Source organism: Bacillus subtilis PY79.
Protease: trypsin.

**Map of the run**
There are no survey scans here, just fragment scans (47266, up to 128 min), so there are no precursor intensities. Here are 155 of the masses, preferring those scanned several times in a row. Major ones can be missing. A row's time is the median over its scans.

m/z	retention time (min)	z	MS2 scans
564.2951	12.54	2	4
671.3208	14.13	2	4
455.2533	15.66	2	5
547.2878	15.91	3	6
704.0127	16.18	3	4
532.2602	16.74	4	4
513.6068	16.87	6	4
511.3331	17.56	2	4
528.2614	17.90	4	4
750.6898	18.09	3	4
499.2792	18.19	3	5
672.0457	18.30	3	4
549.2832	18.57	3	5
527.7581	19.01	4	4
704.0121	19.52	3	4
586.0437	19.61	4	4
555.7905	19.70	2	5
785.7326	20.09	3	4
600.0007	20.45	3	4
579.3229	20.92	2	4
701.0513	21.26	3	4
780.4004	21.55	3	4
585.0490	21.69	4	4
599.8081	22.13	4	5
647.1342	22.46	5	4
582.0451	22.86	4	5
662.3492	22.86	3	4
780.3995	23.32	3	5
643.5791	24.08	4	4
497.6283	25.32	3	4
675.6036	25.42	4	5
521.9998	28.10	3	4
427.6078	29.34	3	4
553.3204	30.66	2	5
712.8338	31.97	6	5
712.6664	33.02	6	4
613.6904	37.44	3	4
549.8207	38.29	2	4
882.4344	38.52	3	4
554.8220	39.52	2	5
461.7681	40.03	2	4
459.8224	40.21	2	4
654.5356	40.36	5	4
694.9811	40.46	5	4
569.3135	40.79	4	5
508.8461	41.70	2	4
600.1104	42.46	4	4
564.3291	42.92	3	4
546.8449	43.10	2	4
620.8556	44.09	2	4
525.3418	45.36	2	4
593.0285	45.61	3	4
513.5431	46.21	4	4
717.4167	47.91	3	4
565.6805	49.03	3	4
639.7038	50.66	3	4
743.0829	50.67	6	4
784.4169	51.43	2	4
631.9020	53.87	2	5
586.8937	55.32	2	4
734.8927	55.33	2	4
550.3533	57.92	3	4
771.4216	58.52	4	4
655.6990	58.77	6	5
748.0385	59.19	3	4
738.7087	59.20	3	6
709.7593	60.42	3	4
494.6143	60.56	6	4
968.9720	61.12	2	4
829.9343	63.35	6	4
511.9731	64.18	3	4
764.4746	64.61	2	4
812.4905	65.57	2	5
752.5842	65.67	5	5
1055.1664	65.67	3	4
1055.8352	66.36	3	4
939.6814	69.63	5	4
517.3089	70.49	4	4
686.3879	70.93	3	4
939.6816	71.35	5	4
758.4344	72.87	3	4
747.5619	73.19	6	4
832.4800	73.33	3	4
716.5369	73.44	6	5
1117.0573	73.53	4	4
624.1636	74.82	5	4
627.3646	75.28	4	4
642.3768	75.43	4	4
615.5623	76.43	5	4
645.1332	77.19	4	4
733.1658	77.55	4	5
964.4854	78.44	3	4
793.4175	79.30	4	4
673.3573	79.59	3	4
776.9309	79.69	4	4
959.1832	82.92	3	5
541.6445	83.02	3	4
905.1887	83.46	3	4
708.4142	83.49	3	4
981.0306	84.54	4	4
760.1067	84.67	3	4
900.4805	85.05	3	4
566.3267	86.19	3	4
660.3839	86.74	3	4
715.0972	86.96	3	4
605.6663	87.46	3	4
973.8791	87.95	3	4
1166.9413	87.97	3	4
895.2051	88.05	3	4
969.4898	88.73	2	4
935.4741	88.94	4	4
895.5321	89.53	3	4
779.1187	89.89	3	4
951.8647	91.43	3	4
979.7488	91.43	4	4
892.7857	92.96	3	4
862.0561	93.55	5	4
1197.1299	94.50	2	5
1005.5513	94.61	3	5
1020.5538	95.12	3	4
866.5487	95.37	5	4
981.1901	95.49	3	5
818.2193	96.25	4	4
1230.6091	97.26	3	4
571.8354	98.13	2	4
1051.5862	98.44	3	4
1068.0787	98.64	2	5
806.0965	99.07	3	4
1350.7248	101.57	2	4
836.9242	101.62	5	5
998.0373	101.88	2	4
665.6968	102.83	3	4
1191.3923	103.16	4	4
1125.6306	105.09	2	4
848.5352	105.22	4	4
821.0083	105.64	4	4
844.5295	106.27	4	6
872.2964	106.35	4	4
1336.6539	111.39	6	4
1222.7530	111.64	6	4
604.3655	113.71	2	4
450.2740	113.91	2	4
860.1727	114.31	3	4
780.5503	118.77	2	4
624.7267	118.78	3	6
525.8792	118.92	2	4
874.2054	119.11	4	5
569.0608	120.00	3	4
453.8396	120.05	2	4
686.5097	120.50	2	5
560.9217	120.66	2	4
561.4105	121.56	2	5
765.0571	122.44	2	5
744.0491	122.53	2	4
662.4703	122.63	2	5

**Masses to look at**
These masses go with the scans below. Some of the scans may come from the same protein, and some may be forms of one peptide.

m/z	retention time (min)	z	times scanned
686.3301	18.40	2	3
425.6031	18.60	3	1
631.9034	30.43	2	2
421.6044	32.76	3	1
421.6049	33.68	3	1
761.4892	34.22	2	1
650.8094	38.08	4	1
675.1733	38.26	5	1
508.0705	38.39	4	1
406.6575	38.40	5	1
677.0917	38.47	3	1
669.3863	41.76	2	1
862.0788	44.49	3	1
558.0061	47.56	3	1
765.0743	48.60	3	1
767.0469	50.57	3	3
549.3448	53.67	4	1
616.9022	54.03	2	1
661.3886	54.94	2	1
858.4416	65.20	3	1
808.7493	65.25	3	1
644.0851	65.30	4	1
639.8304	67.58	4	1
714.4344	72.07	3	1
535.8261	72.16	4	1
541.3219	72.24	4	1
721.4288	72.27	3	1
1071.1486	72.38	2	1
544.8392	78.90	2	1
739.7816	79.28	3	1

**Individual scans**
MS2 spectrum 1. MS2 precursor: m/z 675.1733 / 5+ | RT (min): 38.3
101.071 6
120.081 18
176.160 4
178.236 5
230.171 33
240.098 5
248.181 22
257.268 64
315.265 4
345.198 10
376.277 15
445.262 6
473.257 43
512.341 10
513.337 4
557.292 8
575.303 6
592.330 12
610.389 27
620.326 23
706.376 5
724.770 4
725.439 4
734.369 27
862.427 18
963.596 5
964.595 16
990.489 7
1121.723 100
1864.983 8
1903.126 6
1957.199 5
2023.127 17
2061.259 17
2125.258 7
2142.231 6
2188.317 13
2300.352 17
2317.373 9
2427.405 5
Top hit: [+229.1629]-DQFNQQQQSQM[+15.9949]NK[+229.1629]GIPGK[+229.1629]PHK[+229.1629] at M+1 (moderate, 65%) or [+229.1629]-DQFNQQQQSQM[+15.9949]N[+0.9840]K[+229.1629]GIPGK[+229.1629]PHK[+229.1629] (very low, 15%) or [+229.1629]-DQFNQQQQ[+0.9840]SQM[+15.9949]NK[+229.1629]GIPGK[+229.1629]PHK[+229.1629] (very low, 10%) or [+229.1629]-DQFNQQQ[+0.9840]QSQM[+15.9949]NK[+229.1629]GIPGK[+229.1629]PHK[+229.1629] (very low, 5%)
The extra dalton could be deamidation or an isotope peak.
Assigned peaks (best match): 101.071: imm Q | 120.081: imm F | 230.171: whole tag | 345.198: b1 | 376.277: y1 | 445.262: a2 | 473.257: b2 | 512.341: internal-PGK[+229.1629] | 513.337: y2 | 592.330: a3 | 610.389: y3 | 620.326: b3 | 706.376: a4 | 734.369: b4 | 862.427: b5 | 990.489: b6 | 1121.723: y6 | 2061.259: y13-CH4SO | 2125.258: y13 | 2317.373: y15-CH4SO

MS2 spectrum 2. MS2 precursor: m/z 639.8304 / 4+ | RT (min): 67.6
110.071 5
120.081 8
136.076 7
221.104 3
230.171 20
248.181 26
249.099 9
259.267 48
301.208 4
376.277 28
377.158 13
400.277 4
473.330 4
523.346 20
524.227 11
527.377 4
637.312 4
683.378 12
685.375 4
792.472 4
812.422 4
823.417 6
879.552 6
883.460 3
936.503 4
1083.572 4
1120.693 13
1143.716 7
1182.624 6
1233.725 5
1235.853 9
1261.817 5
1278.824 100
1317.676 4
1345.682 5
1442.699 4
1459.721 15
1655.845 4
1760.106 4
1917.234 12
Top hit: [+229.1629]-QHQFITSQ[-17.0265]YNITAEC[+57.0215]FK[+229.1629] (very low, 20%) or [+229.1629]-Q[-17.0265]HQFITSQYNITAEC[+57.0215]FK[+229.1629] (very low, 20%) or [+229.1629]-QHQ[-17.0265]FITSQYNITAEC[+57.0215]FK[+229.1629] (very low, 20%) or [+229.1629]-QHQFITSQYN[-17.0265]ITAEC[+57.0215]FK[+229.1629] (very low, 5%)
The peaks do not settle the modification site.
Assigned peaks (best match): 110.071: imm H | 120.081: imm F | 136.076: imm Y | 230.171: whole tag | 376.277: y1 | 523.346: y2 | 683.378: y3 | 812.422: y4 | 883.460: y5 | 1182.624: b8 | 1345.682: b9 | 1442.699: b10-NH3 | 1459.721: b10 | 1655.845: b12-H2O

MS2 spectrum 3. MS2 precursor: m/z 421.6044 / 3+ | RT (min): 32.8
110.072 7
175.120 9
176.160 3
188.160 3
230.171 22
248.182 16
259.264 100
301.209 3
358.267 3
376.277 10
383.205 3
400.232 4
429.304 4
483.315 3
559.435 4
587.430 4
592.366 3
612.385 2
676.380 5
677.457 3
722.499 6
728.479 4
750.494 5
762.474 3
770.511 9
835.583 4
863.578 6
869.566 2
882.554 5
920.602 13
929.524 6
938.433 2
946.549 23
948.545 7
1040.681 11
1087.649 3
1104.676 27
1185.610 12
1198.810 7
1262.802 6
Top hit: [+229.1629]-K[+229.1629]YLGPAR (very high, 99%)
Assigned peaks: 175.120: y1 | 230.171: whole tag | 383.205: y4-NH3 | 400.232: y4 | 559.435: a1 | 587.430: b1 | 676.380: y6 | 722.499: a2 | 750.494: b2 | 835.583: a3 | 863.578: b3 | 920.602: b4 | 1262.802: prec

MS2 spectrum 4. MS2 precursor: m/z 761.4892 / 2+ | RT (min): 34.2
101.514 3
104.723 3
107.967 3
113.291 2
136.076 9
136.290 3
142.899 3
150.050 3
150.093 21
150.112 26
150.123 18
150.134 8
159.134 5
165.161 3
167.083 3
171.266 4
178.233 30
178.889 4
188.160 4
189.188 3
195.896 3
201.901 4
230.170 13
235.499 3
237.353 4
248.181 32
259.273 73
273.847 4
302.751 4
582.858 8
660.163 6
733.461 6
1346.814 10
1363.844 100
Top hit: no confident match

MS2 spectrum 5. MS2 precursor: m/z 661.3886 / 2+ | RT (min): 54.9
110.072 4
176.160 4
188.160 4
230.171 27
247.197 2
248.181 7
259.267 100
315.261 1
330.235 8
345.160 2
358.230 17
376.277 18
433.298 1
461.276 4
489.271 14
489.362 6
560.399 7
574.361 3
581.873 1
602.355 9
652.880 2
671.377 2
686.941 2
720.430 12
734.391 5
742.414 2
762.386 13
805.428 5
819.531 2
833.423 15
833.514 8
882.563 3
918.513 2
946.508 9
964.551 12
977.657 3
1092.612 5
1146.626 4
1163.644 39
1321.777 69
Top hit: [+229.1629]-QMLC[+57.0215]AIK[+229.1629] (very high, 99%)
Assigned peaks: 230.171: whole tag | 330.235: a1 | 345.160: internal-LC[+57.0215]A | 358.230: b1 | 376.277: y1 | 461.276: a2 | 489.271: b2 | 489.362: y2 | 560.399: y3 | 574.361: a3 | 602.355: b3 | 652.880: prec-NH3²⁺ | 720.430: y4 | 734.391: a4 | 762.386: b4 | 805.428: a5 | 833.423: b5 | 833.514: y5 | 918.513: a6 | 946.508: b6 | 964.551: y6 | 1321.777: prec

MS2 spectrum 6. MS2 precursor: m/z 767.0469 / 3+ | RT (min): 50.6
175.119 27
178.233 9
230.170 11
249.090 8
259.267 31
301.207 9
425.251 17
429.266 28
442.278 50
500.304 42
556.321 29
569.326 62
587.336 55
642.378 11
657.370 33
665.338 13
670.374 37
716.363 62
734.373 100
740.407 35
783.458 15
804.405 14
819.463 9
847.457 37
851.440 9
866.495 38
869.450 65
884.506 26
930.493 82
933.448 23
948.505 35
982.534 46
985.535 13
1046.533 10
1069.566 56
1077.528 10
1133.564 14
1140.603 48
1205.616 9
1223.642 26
Top hit: [+229.1629]-AQASM[+31.9898]LTMASLEM[+15.9949]TNPAVR (low, 50%) or [+229.1629]-AQASMLTM[+31.9898]ASLEM[+15.9949]TNPAVR (low, 40%)
The peaks do not settle the modification site.
Assigned peaks (best match): 175.119: y1 | 230.170: whole tag | 301.207: b1 | 425.251: y4-NH3 | 429.266: b2 | 442.278: y4 | 500.304: b3 | 556.321: y5 | 569.326: b4-H2O | 587.336: b4 | 657.370: y6 | 740.407: y7-CH4SO | 804.405: y7 | 869.450: y8-CH4SO | 933.448: y8 | 982.534: y9-CH4SO | 1046.533: y9 | 1069.566: y10-CH4SO | 1077.528: b8-H2O | 1133.564: y10 | 1140.603: y11-CH4SO

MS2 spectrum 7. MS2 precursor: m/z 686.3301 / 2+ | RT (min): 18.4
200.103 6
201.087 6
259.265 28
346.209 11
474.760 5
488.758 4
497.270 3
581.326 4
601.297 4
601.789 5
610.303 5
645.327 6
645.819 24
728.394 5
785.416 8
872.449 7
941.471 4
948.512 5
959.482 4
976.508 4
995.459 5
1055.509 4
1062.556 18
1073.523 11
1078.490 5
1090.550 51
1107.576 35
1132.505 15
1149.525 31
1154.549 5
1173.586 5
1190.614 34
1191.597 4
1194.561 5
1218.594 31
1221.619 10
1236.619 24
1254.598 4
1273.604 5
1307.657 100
Top hit: [+229.1629]-M[+15.9949]REFGSSNQA (low, 60%)
Assigned peaks: 200.103: y2-H2O | 201.087: y2-NH3 | 645.327: b3-NH3 | 976.508: b7-CH4SO | 995.459: y9 | 1090.550: b8-CH4SO | 1154.549: b8

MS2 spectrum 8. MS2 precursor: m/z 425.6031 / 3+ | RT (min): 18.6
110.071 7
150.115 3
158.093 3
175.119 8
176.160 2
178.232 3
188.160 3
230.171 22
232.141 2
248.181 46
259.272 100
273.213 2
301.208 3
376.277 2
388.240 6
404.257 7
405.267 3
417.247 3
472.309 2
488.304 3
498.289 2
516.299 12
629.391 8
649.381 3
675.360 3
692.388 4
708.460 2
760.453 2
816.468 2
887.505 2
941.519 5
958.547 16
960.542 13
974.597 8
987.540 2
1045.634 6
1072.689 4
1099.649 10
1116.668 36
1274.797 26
Top hit: [+229.1629]-ASQINK[+229.1629]R (high, 90%)
Assigned peaks: 158.093: y1-NH3 | 175.119: y1 | 230.171: whole tag | 273.213: a1 | 301.208: b1 | 388.240: b2 | 488.304: a3 | 498.289: b3-H2O | 516.299: b3 | 974.597: y6 | 1274.797: prec

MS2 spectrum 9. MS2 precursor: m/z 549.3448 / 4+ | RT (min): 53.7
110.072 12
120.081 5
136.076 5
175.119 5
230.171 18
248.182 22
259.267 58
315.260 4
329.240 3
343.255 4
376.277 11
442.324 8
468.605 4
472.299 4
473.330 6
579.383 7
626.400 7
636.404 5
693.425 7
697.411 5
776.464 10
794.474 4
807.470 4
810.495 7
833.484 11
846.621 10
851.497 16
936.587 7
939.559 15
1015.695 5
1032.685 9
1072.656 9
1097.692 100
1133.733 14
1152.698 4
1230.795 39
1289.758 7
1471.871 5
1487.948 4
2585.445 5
Top hit: [+229.1629]-VLHGGTGIPTADIK[+229.1629]K[+229.1629] (very high, 99%)
Assigned peaks: 110.072: imm H | 230.171: whole tag | 329.240: b1 | 376.277: y1 | 442.324: b2 | 579.383: b3 | 636.404: b4 | 693.425: b5 | 776.464: b6-H2O | 794.474: b6 | 833.484: b7-H2O | 846.621: y3 | 851.497: b7 | 1032.685: y5 | 1133.733: y6 | 1230.795: y7

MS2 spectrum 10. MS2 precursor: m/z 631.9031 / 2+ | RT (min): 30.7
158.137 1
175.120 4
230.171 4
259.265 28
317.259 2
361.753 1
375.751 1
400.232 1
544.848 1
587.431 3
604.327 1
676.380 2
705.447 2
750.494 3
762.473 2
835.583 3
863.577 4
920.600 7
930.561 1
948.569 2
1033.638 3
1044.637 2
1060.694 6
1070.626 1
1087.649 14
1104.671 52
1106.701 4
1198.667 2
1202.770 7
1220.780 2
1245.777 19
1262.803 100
Same neutral mass as scan 3, at another charge, but 2 min earlier. The peaks in common include that scan's b1, b2, b3, b4, y1, y4 and y6.
Top hit: [+229.1629]-K[+229.1629]YLGPAR (high, 90%)
Assigned peaks: 175.120: y1 | 230.171: whole tag | 400.232: y4 | 544.848: b6²⁺ | 587.431: b1 | 676.380: y6 | 750.494: b2 | 835.583: a3 | 863.577: b3 | 920.600: b4 | 1262.803: prec

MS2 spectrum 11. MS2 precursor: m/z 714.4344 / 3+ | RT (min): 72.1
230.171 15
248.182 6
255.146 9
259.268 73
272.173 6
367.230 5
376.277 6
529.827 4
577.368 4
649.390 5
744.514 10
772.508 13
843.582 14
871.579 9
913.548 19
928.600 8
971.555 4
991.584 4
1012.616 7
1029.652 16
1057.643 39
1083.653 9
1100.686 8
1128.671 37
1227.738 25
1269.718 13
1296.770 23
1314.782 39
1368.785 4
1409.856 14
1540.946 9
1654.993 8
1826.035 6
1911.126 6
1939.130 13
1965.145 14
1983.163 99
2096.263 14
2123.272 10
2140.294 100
Top hit: [+229.1629]-GK[+229.1629]QVGEAVSILNLTPR at M+1 (very high, 99%)
Assigned peaks: 230.171: whole tag | 255.146: y2-NH3 | 272.173: y2 | 744.514: a3 | 772.508: b3 | 843.582: a4 | 871.579: b4 | 913.548: y8 | 928.600: b5 | 1012.616: y9 | 1029.652: a6 | 1057.643: b6 | 1083.653: y10 | 1100.686: a7 | 1128.671: b7 | 1227.738: b8 | 1269.718: y12 | 1296.770: b9-H2O | 1314.782: b9 | 1368.785: y13 | 1409.856: b10-H2O | 1540.946: b11 | 1654.993: b12 | 2140.294: prec

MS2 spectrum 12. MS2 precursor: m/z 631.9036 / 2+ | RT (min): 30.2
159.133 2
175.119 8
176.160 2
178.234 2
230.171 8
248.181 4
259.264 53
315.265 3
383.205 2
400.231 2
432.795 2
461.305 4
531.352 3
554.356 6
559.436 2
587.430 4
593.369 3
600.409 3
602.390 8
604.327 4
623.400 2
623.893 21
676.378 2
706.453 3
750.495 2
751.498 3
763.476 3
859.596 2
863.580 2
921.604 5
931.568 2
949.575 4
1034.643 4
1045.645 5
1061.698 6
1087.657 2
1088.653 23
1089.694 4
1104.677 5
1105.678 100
The same precursor as scan 10. Shared peaks include that scan's b1, b2, b3, y1, y4 and y6.
Top hit: [+229.1629]-K[+229.1629]YLGPAR (high, 90%)
Assigned peaks: 175.119: y1 | 230.171: whole tag | 383.205: y4-NH3 | 400.231: y4 | 559.436: a1 | 587.430: b1 | 623.400: prec-NH3²⁺ | 676.378: y6 | 750.495: b2 | 863.580: b3

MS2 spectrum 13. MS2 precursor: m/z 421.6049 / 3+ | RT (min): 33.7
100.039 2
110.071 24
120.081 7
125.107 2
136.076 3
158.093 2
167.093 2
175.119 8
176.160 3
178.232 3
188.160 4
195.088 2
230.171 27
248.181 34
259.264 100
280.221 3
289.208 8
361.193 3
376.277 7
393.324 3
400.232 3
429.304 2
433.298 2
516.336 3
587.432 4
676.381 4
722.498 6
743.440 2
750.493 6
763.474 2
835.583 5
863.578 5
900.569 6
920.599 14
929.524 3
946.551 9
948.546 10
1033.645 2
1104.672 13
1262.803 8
The same neutral mass as scan 12, at another charge, but 4 min later. Recurring here: that scan's b1, b2, b3, y1, y4 and y6.
Top hit: [+229.1629]-K[+229.1629]YLGPAR (very high, 98%)
Assigned peaks: 136.076: imm Y | 158.093: y1-NH3 | 175.119: y1 | 230.171: whole tag | 400.232: y4 | 587.432: b1 | 676.381: y6 | 722.498: a2 | 750.493: b2 | 835.583: a3 | 863.578: b3 | 920.599: b4 | 1262.803: prec

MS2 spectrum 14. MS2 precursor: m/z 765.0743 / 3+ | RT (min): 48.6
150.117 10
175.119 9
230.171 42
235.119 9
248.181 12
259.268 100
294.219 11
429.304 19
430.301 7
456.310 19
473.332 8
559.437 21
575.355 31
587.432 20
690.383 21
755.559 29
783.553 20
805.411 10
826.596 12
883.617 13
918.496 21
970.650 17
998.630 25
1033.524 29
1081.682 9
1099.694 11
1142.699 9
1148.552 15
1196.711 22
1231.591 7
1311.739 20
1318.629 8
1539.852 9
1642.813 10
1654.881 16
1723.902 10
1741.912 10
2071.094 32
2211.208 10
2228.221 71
Top hit: [+229.1629]-K[+229.1629]PVQSM[+15.9949]N[+0.9840]DIDDSIISR (very high, 99%)
Assigned peaks: 175.119: y1 | 230.171: whole tag | 294.219: b1²⁺ | 456.310: b4²⁺ | 559.437: a1 | 575.355: y5 | 587.432: b1 | 690.383: y6 | 755.559: a3 | 783.553: b3 | 805.411: y7 | 918.496: y8 | 1033.524: y9 | 1081.682: b6-CH4SO | 1148.552: y10 | 1196.711: b7-CH4SO | 1231.591: y11-CH4SO | 1311.739: b8-CH4SO | 1318.629: y12-CH4SO | 1539.852: b10-CH4SO | 1654.881: b11-CH4SO | 1741.912: b12-CH4SO

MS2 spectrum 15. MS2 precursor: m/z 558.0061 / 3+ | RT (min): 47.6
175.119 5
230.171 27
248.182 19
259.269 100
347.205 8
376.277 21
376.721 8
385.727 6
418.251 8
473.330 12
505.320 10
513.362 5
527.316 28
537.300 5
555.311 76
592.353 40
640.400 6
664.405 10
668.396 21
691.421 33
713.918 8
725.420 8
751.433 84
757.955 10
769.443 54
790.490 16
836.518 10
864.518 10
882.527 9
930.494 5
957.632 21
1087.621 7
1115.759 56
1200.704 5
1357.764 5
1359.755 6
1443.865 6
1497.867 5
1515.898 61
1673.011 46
Top hit: [+229.1629]-TSHITIVVSEK[+229.1629] (very high, 99%)
Assigned peaks: 230.171: whole tag | 376.277: y1 | 418.251: b2 | 505.320: y2 | 527.316: a3 | 537.300: b3-H2O | 555.311: b3 | 592.353: y3 | 640.400: a4 | 668.396: b4 | 691.421: y4 | 751.433: b5-H2O | 769.443: b5 | 790.490: y5 | 864.518: b6-H2O | 882.527: b6

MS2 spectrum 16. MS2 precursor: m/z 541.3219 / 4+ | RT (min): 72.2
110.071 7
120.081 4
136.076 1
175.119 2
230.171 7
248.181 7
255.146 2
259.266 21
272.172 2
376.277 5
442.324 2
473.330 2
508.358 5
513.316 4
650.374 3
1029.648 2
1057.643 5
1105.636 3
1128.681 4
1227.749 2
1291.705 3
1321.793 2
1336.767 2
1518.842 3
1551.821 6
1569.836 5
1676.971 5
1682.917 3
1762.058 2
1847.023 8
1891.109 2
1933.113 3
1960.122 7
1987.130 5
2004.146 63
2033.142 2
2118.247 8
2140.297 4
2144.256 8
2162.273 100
Top hit: no peptide assigned

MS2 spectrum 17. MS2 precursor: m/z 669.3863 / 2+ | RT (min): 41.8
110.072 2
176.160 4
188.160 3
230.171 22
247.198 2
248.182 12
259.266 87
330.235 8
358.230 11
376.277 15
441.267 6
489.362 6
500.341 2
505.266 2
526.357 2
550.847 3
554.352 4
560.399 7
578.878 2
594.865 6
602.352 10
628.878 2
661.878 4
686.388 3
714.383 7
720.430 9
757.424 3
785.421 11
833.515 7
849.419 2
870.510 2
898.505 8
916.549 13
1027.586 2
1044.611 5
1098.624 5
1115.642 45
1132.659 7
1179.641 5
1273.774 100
Against scan 5, this peptide measures about 16.00 Da heavier. The peaks in common include scan 5's b1, y1, y2, y3, y4 and y5. Shifted by that mass: scan 5's b2 to 505.266, b5 to 849.419.
Top hit: [+229.1629]-QM[+15.9949]LC[+57.0215]AIK[+229.1629] (high, 90%)
Assigned peaks: 230.171: whole tag | 330.235: a1 | 358.230: b1 | 376.277: y1 | 441.267: b2-CH4SO | 489.362: y2 | 505.266: b2 | 554.352: b3-CH4SO | 560.399: y3 | 714.383: b4-CH4SO | 720.430: y4 | 785.421: b5-CH4SO | 833.515: y5 | 849.419: b5 | 898.505: b6-CH4SO | 916.549: y6-CH4SO

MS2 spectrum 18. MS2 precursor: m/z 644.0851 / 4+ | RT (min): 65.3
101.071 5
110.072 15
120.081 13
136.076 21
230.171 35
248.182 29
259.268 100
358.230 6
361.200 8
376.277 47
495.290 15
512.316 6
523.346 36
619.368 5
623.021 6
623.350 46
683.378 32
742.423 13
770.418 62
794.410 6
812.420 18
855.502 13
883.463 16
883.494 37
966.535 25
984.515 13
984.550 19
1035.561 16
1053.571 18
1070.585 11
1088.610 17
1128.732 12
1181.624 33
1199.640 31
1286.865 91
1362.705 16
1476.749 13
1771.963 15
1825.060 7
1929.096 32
Top hit: [+229.1629]-QHQFITSQYNITAEC[+57.0215]FK[+229.1629] (very high, 99%)
Assigned peaks: 101.071: imm Q | 110.072: imm H | 120.081: imm F | 136.076: imm Y | 230.171: whole tag | 358.230: b1 | 376.277: y1 | 495.290: b2 | 523.346: y2 | 623.350: b3 | 683.378: y3 | 742.423: a4 | 770.418: b4 | 794.410: y4-H2O | 812.420: y4 | 855.502: a5 | 883.463: y5 | 883.494: b5 | 966.535: b6-H2O | 984.515: y6 | 984.550: b6 | 1053.571: b7-H2O | 1181.624: b8-H2O | 1199.640: b8 | 1362.705: b9 | 1476.749: b10

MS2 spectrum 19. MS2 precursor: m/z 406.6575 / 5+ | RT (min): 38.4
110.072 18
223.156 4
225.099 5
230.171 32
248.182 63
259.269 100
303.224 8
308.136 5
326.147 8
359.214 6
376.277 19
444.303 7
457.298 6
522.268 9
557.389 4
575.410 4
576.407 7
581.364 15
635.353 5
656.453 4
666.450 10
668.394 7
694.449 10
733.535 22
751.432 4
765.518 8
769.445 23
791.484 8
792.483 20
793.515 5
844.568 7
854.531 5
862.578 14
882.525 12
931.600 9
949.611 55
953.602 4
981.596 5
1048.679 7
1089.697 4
Relative to scan 15, this peptide measures about 357.25 Da heavier. The peaks in common include that scan's b4, b5, b6 and y1. Moved by the same mass: scan 15's y2 to 862.578 (y3 here), y3 to 949.611 (y4 here), y4 to 1048.679 (y5 here).
Top hit: [+229.1629]-TSHITIVVSEK[+229.1629]K[+229.1629] (very high, 99%)
Assigned peaks: 110.072: imm H | 230.171: whole tag | 303.224: a1 | 376.277: y1 | 668.394: b4 | 733.535: y2 | 751.432: b5-H2O | 769.445: b5 | 844.568: y3-H2O | 854.531: a6 | 862.578: y3 | 882.525: b6 | 931.600: y4-H2O | 949.611: y4 | 953.602: a7 | 981.596: b7 | 1048.679: y5

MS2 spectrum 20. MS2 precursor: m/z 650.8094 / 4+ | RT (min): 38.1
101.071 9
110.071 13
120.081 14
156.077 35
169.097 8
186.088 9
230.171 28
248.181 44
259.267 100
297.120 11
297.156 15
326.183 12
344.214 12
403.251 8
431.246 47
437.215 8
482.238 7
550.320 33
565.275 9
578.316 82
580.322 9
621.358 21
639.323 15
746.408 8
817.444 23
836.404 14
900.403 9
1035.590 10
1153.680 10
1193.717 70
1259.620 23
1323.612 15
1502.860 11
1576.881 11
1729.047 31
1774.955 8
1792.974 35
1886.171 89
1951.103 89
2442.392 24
Top hit: [+229.1629]-NSFAPAQGQM[+15.9949]PPTQGGM[+15.9949]GQQGLH (high, 90%)
Assigned peaks: 101.071: imm Q | 110.071: imm H | 120.081: imm F | 156.077: y1 | 230.171: whole tag | 297.156: internal-PAQ | 326.183: y3 | 344.214: b1 | 403.251: a2 | 431.246: b2 | 437.215: y4-NH3 | 482.238: internal-PAQGQ | 550.320: a3 | 565.275: y5-NH3 | 578.316: b3 | 639.323: y6 | 746.408: b5 | 817.444: b6 | 836.404: y9-CH4SO | 900.403: y9 | 1259.620: y13-CH4SO | 1323.612: y13

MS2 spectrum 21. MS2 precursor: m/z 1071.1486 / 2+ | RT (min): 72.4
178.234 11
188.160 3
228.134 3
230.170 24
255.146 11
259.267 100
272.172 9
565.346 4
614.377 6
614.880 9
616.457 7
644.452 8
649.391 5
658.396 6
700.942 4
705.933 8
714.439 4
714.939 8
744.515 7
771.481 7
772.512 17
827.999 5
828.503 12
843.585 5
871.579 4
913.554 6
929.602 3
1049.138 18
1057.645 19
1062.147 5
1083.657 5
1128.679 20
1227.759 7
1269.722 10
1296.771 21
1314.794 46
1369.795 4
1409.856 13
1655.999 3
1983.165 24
Top hit: [+229.1629]-GK[+229.1629]QVGEAVSILNLTPR at M+1 (very high, 99%)
Assigned peaks: 228.134: internal-QV | 230.170: whole tag | 255.146: y2-NH3 | 272.172: y2 | 614.377: b8²⁺ | 614.880: b8²⁺ M+1 | 616.457: a2 | 644.452: b2 | 649.391: b9-NH3²⁺ | 705.933: b10-NH3²⁺ | 714.439: b10²⁺ | 714.939: b10²⁺ M+1 | 744.515: a3 | 772.512: b3 | 827.999: b12²⁺ | 828.503: b12²⁺ M+1 | 843.585: a4 | 871.579: b4 | 913.554: y8 | 1057.645: b6 | 1062.147: prec-NH3²⁺ | 1083.657: y10 | 1128.679: b7 | 1227.759: b8 | 1269.722: y12 | 1296.771: b9-H2O | 1314.794: b9 | 1409.856: b10-H2O

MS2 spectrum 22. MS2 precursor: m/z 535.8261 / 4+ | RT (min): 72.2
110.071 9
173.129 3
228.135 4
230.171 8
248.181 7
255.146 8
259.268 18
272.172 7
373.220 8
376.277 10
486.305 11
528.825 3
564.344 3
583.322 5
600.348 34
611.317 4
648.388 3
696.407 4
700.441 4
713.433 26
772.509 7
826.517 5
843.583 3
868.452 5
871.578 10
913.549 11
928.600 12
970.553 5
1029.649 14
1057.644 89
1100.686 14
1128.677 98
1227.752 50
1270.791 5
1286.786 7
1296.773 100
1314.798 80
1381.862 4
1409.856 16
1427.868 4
Top hit: [+229.1629]-GK[+229.1629]QVGEAVSILNLTPR (very high, 99%)
Assigned peaks: 228.135: internal-QV | 230.171: whole tag | 255.146: y2-NH3 | 272.172: y2 | 373.220: y3 | 486.305: y4 | 583.322: y5-NH3 | 600.348: y5 | 696.407: y6-NH3 | 713.433: y6 | 772.509: b3 | 826.517: y7 | 843.583: a4 | 871.578: b4 | 913.549: y8 | 928.600: b5 | 1029.649: a6 | 1057.644: b6 | 1100.686: a7 | 1128.677: b7 | 1227.752: b8 | 1296.773: b9-H2O | 1409.856: b10-H2O | 1427.868: b10

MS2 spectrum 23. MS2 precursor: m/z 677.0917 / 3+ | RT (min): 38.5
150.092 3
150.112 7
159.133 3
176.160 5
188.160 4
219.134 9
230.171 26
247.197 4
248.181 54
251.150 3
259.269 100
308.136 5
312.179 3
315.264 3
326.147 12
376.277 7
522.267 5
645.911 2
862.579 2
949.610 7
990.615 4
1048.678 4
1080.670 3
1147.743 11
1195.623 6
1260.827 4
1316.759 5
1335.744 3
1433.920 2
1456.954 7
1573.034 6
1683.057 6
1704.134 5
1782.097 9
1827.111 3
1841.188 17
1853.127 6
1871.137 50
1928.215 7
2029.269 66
Same neutral mass as scan 19, in a different charge state and at about the same time. Shared peaks include scan 19's y1, y3, y4 and y5.
Top hit: [+229.1629]-TSHITIVVSEK[+229.1629]K[+229.1629] (high, 90%)
Assigned peaks: 230.171: whole tag | 376.277: y1 | 862.579: y3 | 949.610: y4 | 1048.678: y5 | 1080.670: b8 | 1147.743: y6 | 1260.827: y7 | 1456.954: y9-H2O | 2029.269: prec

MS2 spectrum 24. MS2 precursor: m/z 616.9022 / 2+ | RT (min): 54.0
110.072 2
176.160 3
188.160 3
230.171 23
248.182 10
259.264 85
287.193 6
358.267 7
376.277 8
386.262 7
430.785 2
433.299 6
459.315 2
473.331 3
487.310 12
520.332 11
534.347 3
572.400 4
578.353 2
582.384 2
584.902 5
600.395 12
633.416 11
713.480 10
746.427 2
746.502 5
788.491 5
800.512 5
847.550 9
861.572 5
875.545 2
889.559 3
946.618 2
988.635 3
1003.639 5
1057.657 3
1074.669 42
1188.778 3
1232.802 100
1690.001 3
Top hit: [+229.1629]-GVTILSGK[+229.1629] (very high, 99%)
Assigned peaks: 230.171: whole tag | 287.193: b1 | 358.267: a2 | 376.277: y1 | 386.262: b2 | 433.299: y2 | 459.315: a3 | 487.310: b3 | 520.332: y3 | 572.400: a4 | 582.384: b4-H2O | 600.395: b4 | 633.416: y4 | 713.480: b5 | 746.502: y5 | 800.512: b6 | 847.550: y6 | 946.618: y7 | 1232.802: prec

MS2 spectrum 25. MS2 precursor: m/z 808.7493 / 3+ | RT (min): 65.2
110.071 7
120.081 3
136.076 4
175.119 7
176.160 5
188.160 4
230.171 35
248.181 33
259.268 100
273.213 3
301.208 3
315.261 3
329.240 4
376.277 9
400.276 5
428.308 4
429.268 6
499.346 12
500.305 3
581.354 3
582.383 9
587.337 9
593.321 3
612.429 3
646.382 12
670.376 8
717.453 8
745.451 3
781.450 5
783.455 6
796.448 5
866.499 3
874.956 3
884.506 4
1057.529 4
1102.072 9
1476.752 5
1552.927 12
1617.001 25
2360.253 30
Top hit: [+229.1629]-AQASM[+15.9949]LTMASLEMTNPAVRR at M+1 (very low, 35%) or [+229.1629]-AQASMLTM[+15.9949]ASLEMTNPAVRR at M+1 (very low, 30%) or [+229.1629]-AQASMLTMASLEM[+15.9949]TNPAVRR at M+1 (very low, 15%)
The peaks do not settle the modification site.
Assigned peaks (best match): 175.119: y1 | 230.171: whole tag | 273.213: a1 | 301.208: b1 | 429.268: b2 | 500.305: b3 | 581.354: y5-NH3 | 587.337: b4 | 670.376: b5-CH4SO | 783.455: b6-CH4SO | 796.448: y7-NH3 | 884.506: b7-CH4SO

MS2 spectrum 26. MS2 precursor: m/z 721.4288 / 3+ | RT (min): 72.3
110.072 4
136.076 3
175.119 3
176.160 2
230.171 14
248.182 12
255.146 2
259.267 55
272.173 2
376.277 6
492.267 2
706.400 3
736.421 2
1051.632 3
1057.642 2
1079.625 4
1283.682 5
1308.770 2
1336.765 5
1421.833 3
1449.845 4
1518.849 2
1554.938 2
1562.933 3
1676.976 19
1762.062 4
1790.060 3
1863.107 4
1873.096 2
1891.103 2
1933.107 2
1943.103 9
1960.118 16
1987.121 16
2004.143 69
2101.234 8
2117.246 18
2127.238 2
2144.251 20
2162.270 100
Top hit: [+229.1629]-GK[+229.1629]QVGEAVSILNLTPR, carrying a sodium ion in place of a proton (+21.982 Da) at an undetermined site (low, 40%)
Assigned peaks: 175.119: y1 | 230.171: whole tag | 255.146: y2-NH3 | 272.173: y2 | 1051.632: a6 | 1079.625: b6 | 1308.770: a9 | 1336.765: b9 | 1449.845: b10 | 1562.933: b11 | 1676.976: b12 | 1762.062: a13 | 1790.060: b13 | 1863.107: a14 | 1873.096: b14-H2O | 1891.103: b14 | 2162.270: prec

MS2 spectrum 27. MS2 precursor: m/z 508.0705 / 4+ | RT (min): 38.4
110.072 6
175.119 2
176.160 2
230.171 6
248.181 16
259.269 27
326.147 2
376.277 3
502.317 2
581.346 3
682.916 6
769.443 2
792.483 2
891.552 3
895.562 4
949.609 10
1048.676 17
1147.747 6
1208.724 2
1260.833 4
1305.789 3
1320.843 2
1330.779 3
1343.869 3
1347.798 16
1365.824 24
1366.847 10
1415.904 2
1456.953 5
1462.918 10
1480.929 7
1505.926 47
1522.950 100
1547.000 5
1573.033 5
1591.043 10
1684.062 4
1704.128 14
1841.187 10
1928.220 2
The same neutral mass as scan 23, in a different charge state and at about the same time. The peaks in common include scan 23's y1, y4, y5, y6 and y7.
Top hit: [+229.1629]-TSHITIVVSEK[+229.1629]K[+229.1629] (high, 90%)
Assigned peaks: 110.072: imm H | 230.171: whole tag | 376.277: y1 | 769.443: b5 | 949.609: y4 | 1048.676: y5 | 1147.747: y6 | 1260.833: y7 | 1343.869: y8-H2O | 1456.953: y9-H2O

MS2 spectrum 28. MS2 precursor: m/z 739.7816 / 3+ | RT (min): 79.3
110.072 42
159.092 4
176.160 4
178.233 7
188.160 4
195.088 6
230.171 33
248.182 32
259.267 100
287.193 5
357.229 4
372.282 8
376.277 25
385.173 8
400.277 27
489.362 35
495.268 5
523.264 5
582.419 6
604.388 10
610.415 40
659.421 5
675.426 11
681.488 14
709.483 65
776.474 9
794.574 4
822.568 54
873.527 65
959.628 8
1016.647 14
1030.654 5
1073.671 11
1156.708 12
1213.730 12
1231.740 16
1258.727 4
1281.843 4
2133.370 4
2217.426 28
Top hit: [+229.1629]-GLPLVLHGGTGIPTADIK[+229.1629] (very high, 99%)
Assigned peaks: 110.072: imm H | 195.088: internal-HG | 230.171: whole tag | 287.193: b1 | 372.282: a2 | 376.277: y1 | 385.173: internal-PTAD | 400.277: b2 | 489.362: y2 | 582.419: a4 | 604.388: y3 | 610.415: b4 | 675.426: y4 | 681.488: a5 | 709.483: b5 | 776.474: y5 | 794.574: a6 | 822.568: b6 | 873.527: y6 | 959.628: b7 | 1016.647: b8 | 1073.671: b9 | 1156.708: b10-H2O | 1213.730: b11-H2O | 1231.740: b11 | 1258.727: y11

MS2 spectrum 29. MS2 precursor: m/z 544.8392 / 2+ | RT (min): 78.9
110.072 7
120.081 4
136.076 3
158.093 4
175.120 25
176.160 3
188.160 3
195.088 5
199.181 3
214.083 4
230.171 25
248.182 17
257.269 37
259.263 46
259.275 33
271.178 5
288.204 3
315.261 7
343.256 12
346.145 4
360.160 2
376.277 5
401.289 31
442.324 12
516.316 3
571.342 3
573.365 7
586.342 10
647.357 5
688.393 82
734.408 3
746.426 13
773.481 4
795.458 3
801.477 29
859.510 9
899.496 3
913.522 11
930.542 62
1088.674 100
Top hit: [+229.1629]-LVMDLIR (very high, 99%)
Assigned peaks: 158.093: y1-NH3 | 175.120: y1 | 230.171: whole tag | 271.178: y2-NH3 | 288.204: y2 | 315.261: a1 | 343.256: b1 | 346.145: internal-VMD | 360.160: internal-MDL | 401.289: y3 | 442.324: b2 | 516.316: y4 | 573.365: b3 | 647.357: y5 | 688.393: b4 | 746.426: y6 | 773.481: a5 | 801.477: b5 | 1088.674: prec

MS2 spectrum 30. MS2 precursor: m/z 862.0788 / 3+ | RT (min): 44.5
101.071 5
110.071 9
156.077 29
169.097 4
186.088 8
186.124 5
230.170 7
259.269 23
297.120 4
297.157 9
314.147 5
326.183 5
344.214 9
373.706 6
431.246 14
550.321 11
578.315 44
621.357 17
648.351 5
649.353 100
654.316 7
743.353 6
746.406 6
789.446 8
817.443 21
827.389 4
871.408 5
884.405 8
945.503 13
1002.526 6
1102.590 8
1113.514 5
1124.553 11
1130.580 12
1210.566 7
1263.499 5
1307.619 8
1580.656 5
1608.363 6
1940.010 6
Relative to scan 20, this peptide measures about 15.99 Da lighter. The peaks in common include scan 20's b1, b2, b3, b5, b6, y1 and y3. Moved by the same mass: that scan's y9 to 884.405, y13 to 1307.619.
Top hit: [+229.1629]-NSFAPAQGQM[+15.9949]PPTQGGMGQQGLH (very high, 99%)
Assigned peaks: 101.071: imm Q | 110.071: imm H | 156.077: y1 | 169.097: internal-AP | 186.088: internal-QG | 230.170: whole tag | 297.157: internal-PAQ | 314.147: internal-QGQ | 326.183: y3 | 344.214: b1 | 431.246: b2 | 550.321: a3 | 578.315: b3 | 621.357: a4 | 649.353: b4 | 654.316: y13²⁺ | 746.406: b5 | 789.446: a6 | 817.443: b6 | 827.389: y8 | 884.405: y9 | 945.503: b7 | 1002.526: b8 | 1102.590: a9 | 1113.514: y11 | 1130.580: b9 | 1210.566: y12 | 1307.619: y13

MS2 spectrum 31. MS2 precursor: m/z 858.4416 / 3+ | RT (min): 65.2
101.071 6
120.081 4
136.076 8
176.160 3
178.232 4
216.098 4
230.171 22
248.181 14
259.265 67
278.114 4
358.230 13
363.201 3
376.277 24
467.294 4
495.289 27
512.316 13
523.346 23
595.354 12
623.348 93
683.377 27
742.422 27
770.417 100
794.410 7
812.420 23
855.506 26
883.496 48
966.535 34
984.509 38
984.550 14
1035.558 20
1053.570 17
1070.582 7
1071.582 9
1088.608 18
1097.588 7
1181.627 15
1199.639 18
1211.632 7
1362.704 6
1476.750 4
Same neutral mass as scan 18, at another charge and at about the same time. The peaks in common include scan 18's b8, b9, b10, y1, y2, y3, y4 and y6.
Top hit: [+229.1629]-QHQFITSQYNITAEC[+57.0215]FK[+229.1629] (very high, 99%)
Assigned peaks: 101.071: imm Q | 120.081: imm F | 136.076: imm Y | 216.098: internal-SQ | 230.171: whole tag | 278.114: internal-YN | 358.230: b1 | 376.277: y1 | 467.294: a2 | 495.289: b2 | 523.346: y2 | 595.354: a3 | 623.348: b3 | 683.377: y3 | 742.422: a4 | 770.417: b4 | 794.410: y4-H2O | 812.420: y4 | 855.506: a5 | 883.496: b5 | 966.535: b6-H2O | 984.509: y6 | 984.550: b6 | 1053.570: b7-H2O | 1071.582: b7 | 1097.588: y7 | 1181.627: b8-H2O | 1199.639: b8 | 1211.632: y8 | 1362.704: b9 | 1476.750: b10

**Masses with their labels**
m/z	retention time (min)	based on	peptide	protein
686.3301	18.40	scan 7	[+229.1629]-M[+15.9949]REFGSSNQA (uncertain)	fbaA, if the peptide is right
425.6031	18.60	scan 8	[+229.1629]-ASQINK[+229.1629]R	rplV
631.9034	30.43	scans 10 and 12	[+229.1629]-K[+229.1629]YLGPAR	fbaA
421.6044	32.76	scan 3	[+229.1629]-K[+229.1629]YLGPAR	fbaA
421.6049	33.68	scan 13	[+229.1629]-K[+229.1629]YLGPAR	fbaA
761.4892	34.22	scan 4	no label	-
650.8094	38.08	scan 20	[+229.1629]-NSFAPAQGQM[+15.9949]PPTQGGM[+15.9949]GQQGLH	yhcQ
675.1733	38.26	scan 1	[+229.1629]-DQFNQQQQSQM[+15.9949]NK[+229.1629]GIPGK[+229.1629]PHK[+229.1629] at M+1 (uncertain)	yhcQ
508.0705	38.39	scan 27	[+229.1629]-TSHITIVVSEK[+229.1629]K[+229.1629]	rplV
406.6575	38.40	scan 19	[+229.1629]-TSHITIVVSEK[+229.1629]K[+229.1629]	rplV
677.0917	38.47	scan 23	[+229.1629]-TSHITIVVSEK[+229.1629]K[+229.1629]	rplV
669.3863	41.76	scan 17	[+229.1629]-QM[+15.9949]LC[+57.0215]AIK[+229.1629]	yhcQ
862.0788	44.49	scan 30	[+229.1629]-NSFAPAQGQM[+15.9949]PPTQGGMGQQGLH	yhcQ
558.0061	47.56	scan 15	[+229.1629]-TSHITIVVSEK[+229.1629]	rplV
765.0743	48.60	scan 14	[+229.1629]-K[+229.1629]PVQSM[+15.9949]N[+0.9840]DIDDSIISR	yhcQ
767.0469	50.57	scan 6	[+229.1629]-AQASM[+31.9898]LTMASLEM[+15.9949]TNPAVR (site uncertain)	yhcQ
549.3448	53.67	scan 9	[+229.1629]-VLHGGTGIPTADIK[+229.1629]K[+229.1629]	fbaA
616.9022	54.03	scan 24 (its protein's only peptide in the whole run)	[+229.1629]-GVTILSGK[+229.1629]	yxkD (rests on one peptide)
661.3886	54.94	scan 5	[+229.1629]-QMLC[+57.0215]AIK[+229.1629]	yhcQ
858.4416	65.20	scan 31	[+229.1629]-QHQFITSQYNITAEC[+57.0215]FK[+229.1629]	yhcQ
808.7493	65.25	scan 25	[+229.1629]-AQASM[+15.9949]LTMASLEMTNPAVRR at M+1 (site uncertain)	yhcQ
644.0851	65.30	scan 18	[+229.1629]-QHQFITSQYNITAEC[+57.0215]FK[+229.1629]	yhcQ
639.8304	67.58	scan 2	[+229.1629]-QHQFITSQ[-17.0265]YNITAEC[+57.0215]FK[+229.1629] (only a guess)	yhcQ, if the peptide is right
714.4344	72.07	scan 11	[+229.1629]-GK[+229.1629]QVGEAVSILNLTPR at M+1	rplV
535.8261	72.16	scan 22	[+229.1629]-GK[+229.1629]QVGEAVSILNLTPR	rplV
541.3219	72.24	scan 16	no label	-
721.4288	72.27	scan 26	[+229.1629]-GK[+229.1629]QVGEAVSILNLTPR and a sodium ion in place of a proton (+21.982 Da), position not fixed by the fragments (only a guess)	rplV, if the peptide is right
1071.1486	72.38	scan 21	[+229.1629]-GK[+229.1629]QVGEAVSILNLTPR at M+1	rplV
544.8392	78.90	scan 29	[+229.1629]-LVMDLIR	rplV
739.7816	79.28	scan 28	[+229.1629]-GLPLVLHGGTGIPTADIK[+229.1629]	fbaA

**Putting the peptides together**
- Scans 1, 5, 6, 14, 17, 18, 20, 25, 30 and 31: 7 peptides of Spore coat protein F-like protein YhcQ (yhcQ, P54601). These scans cover residues 2-22, 65-81, 112-154 and 195-217 of its 217 residues. Scan 2 may belong here too.
- Scans 3, 9, 10, 12, 13 and 28: 3 peptides of Probable fructose-bisphosphate aldolase (fbaA, P13243). These scans cover residues 203-221 and 259-265 of its 285 residues. Scan 7 may belong here too.
- Scans 8, 11, 15, 19, 21, 22, 23, 27 and 29: 5 peptides of Large ribosomal subunit protein uL22 (rplV, P42060). These scans cover residues 19-41 and 93-111 of its 113 residues. Scan 26 may belong here too.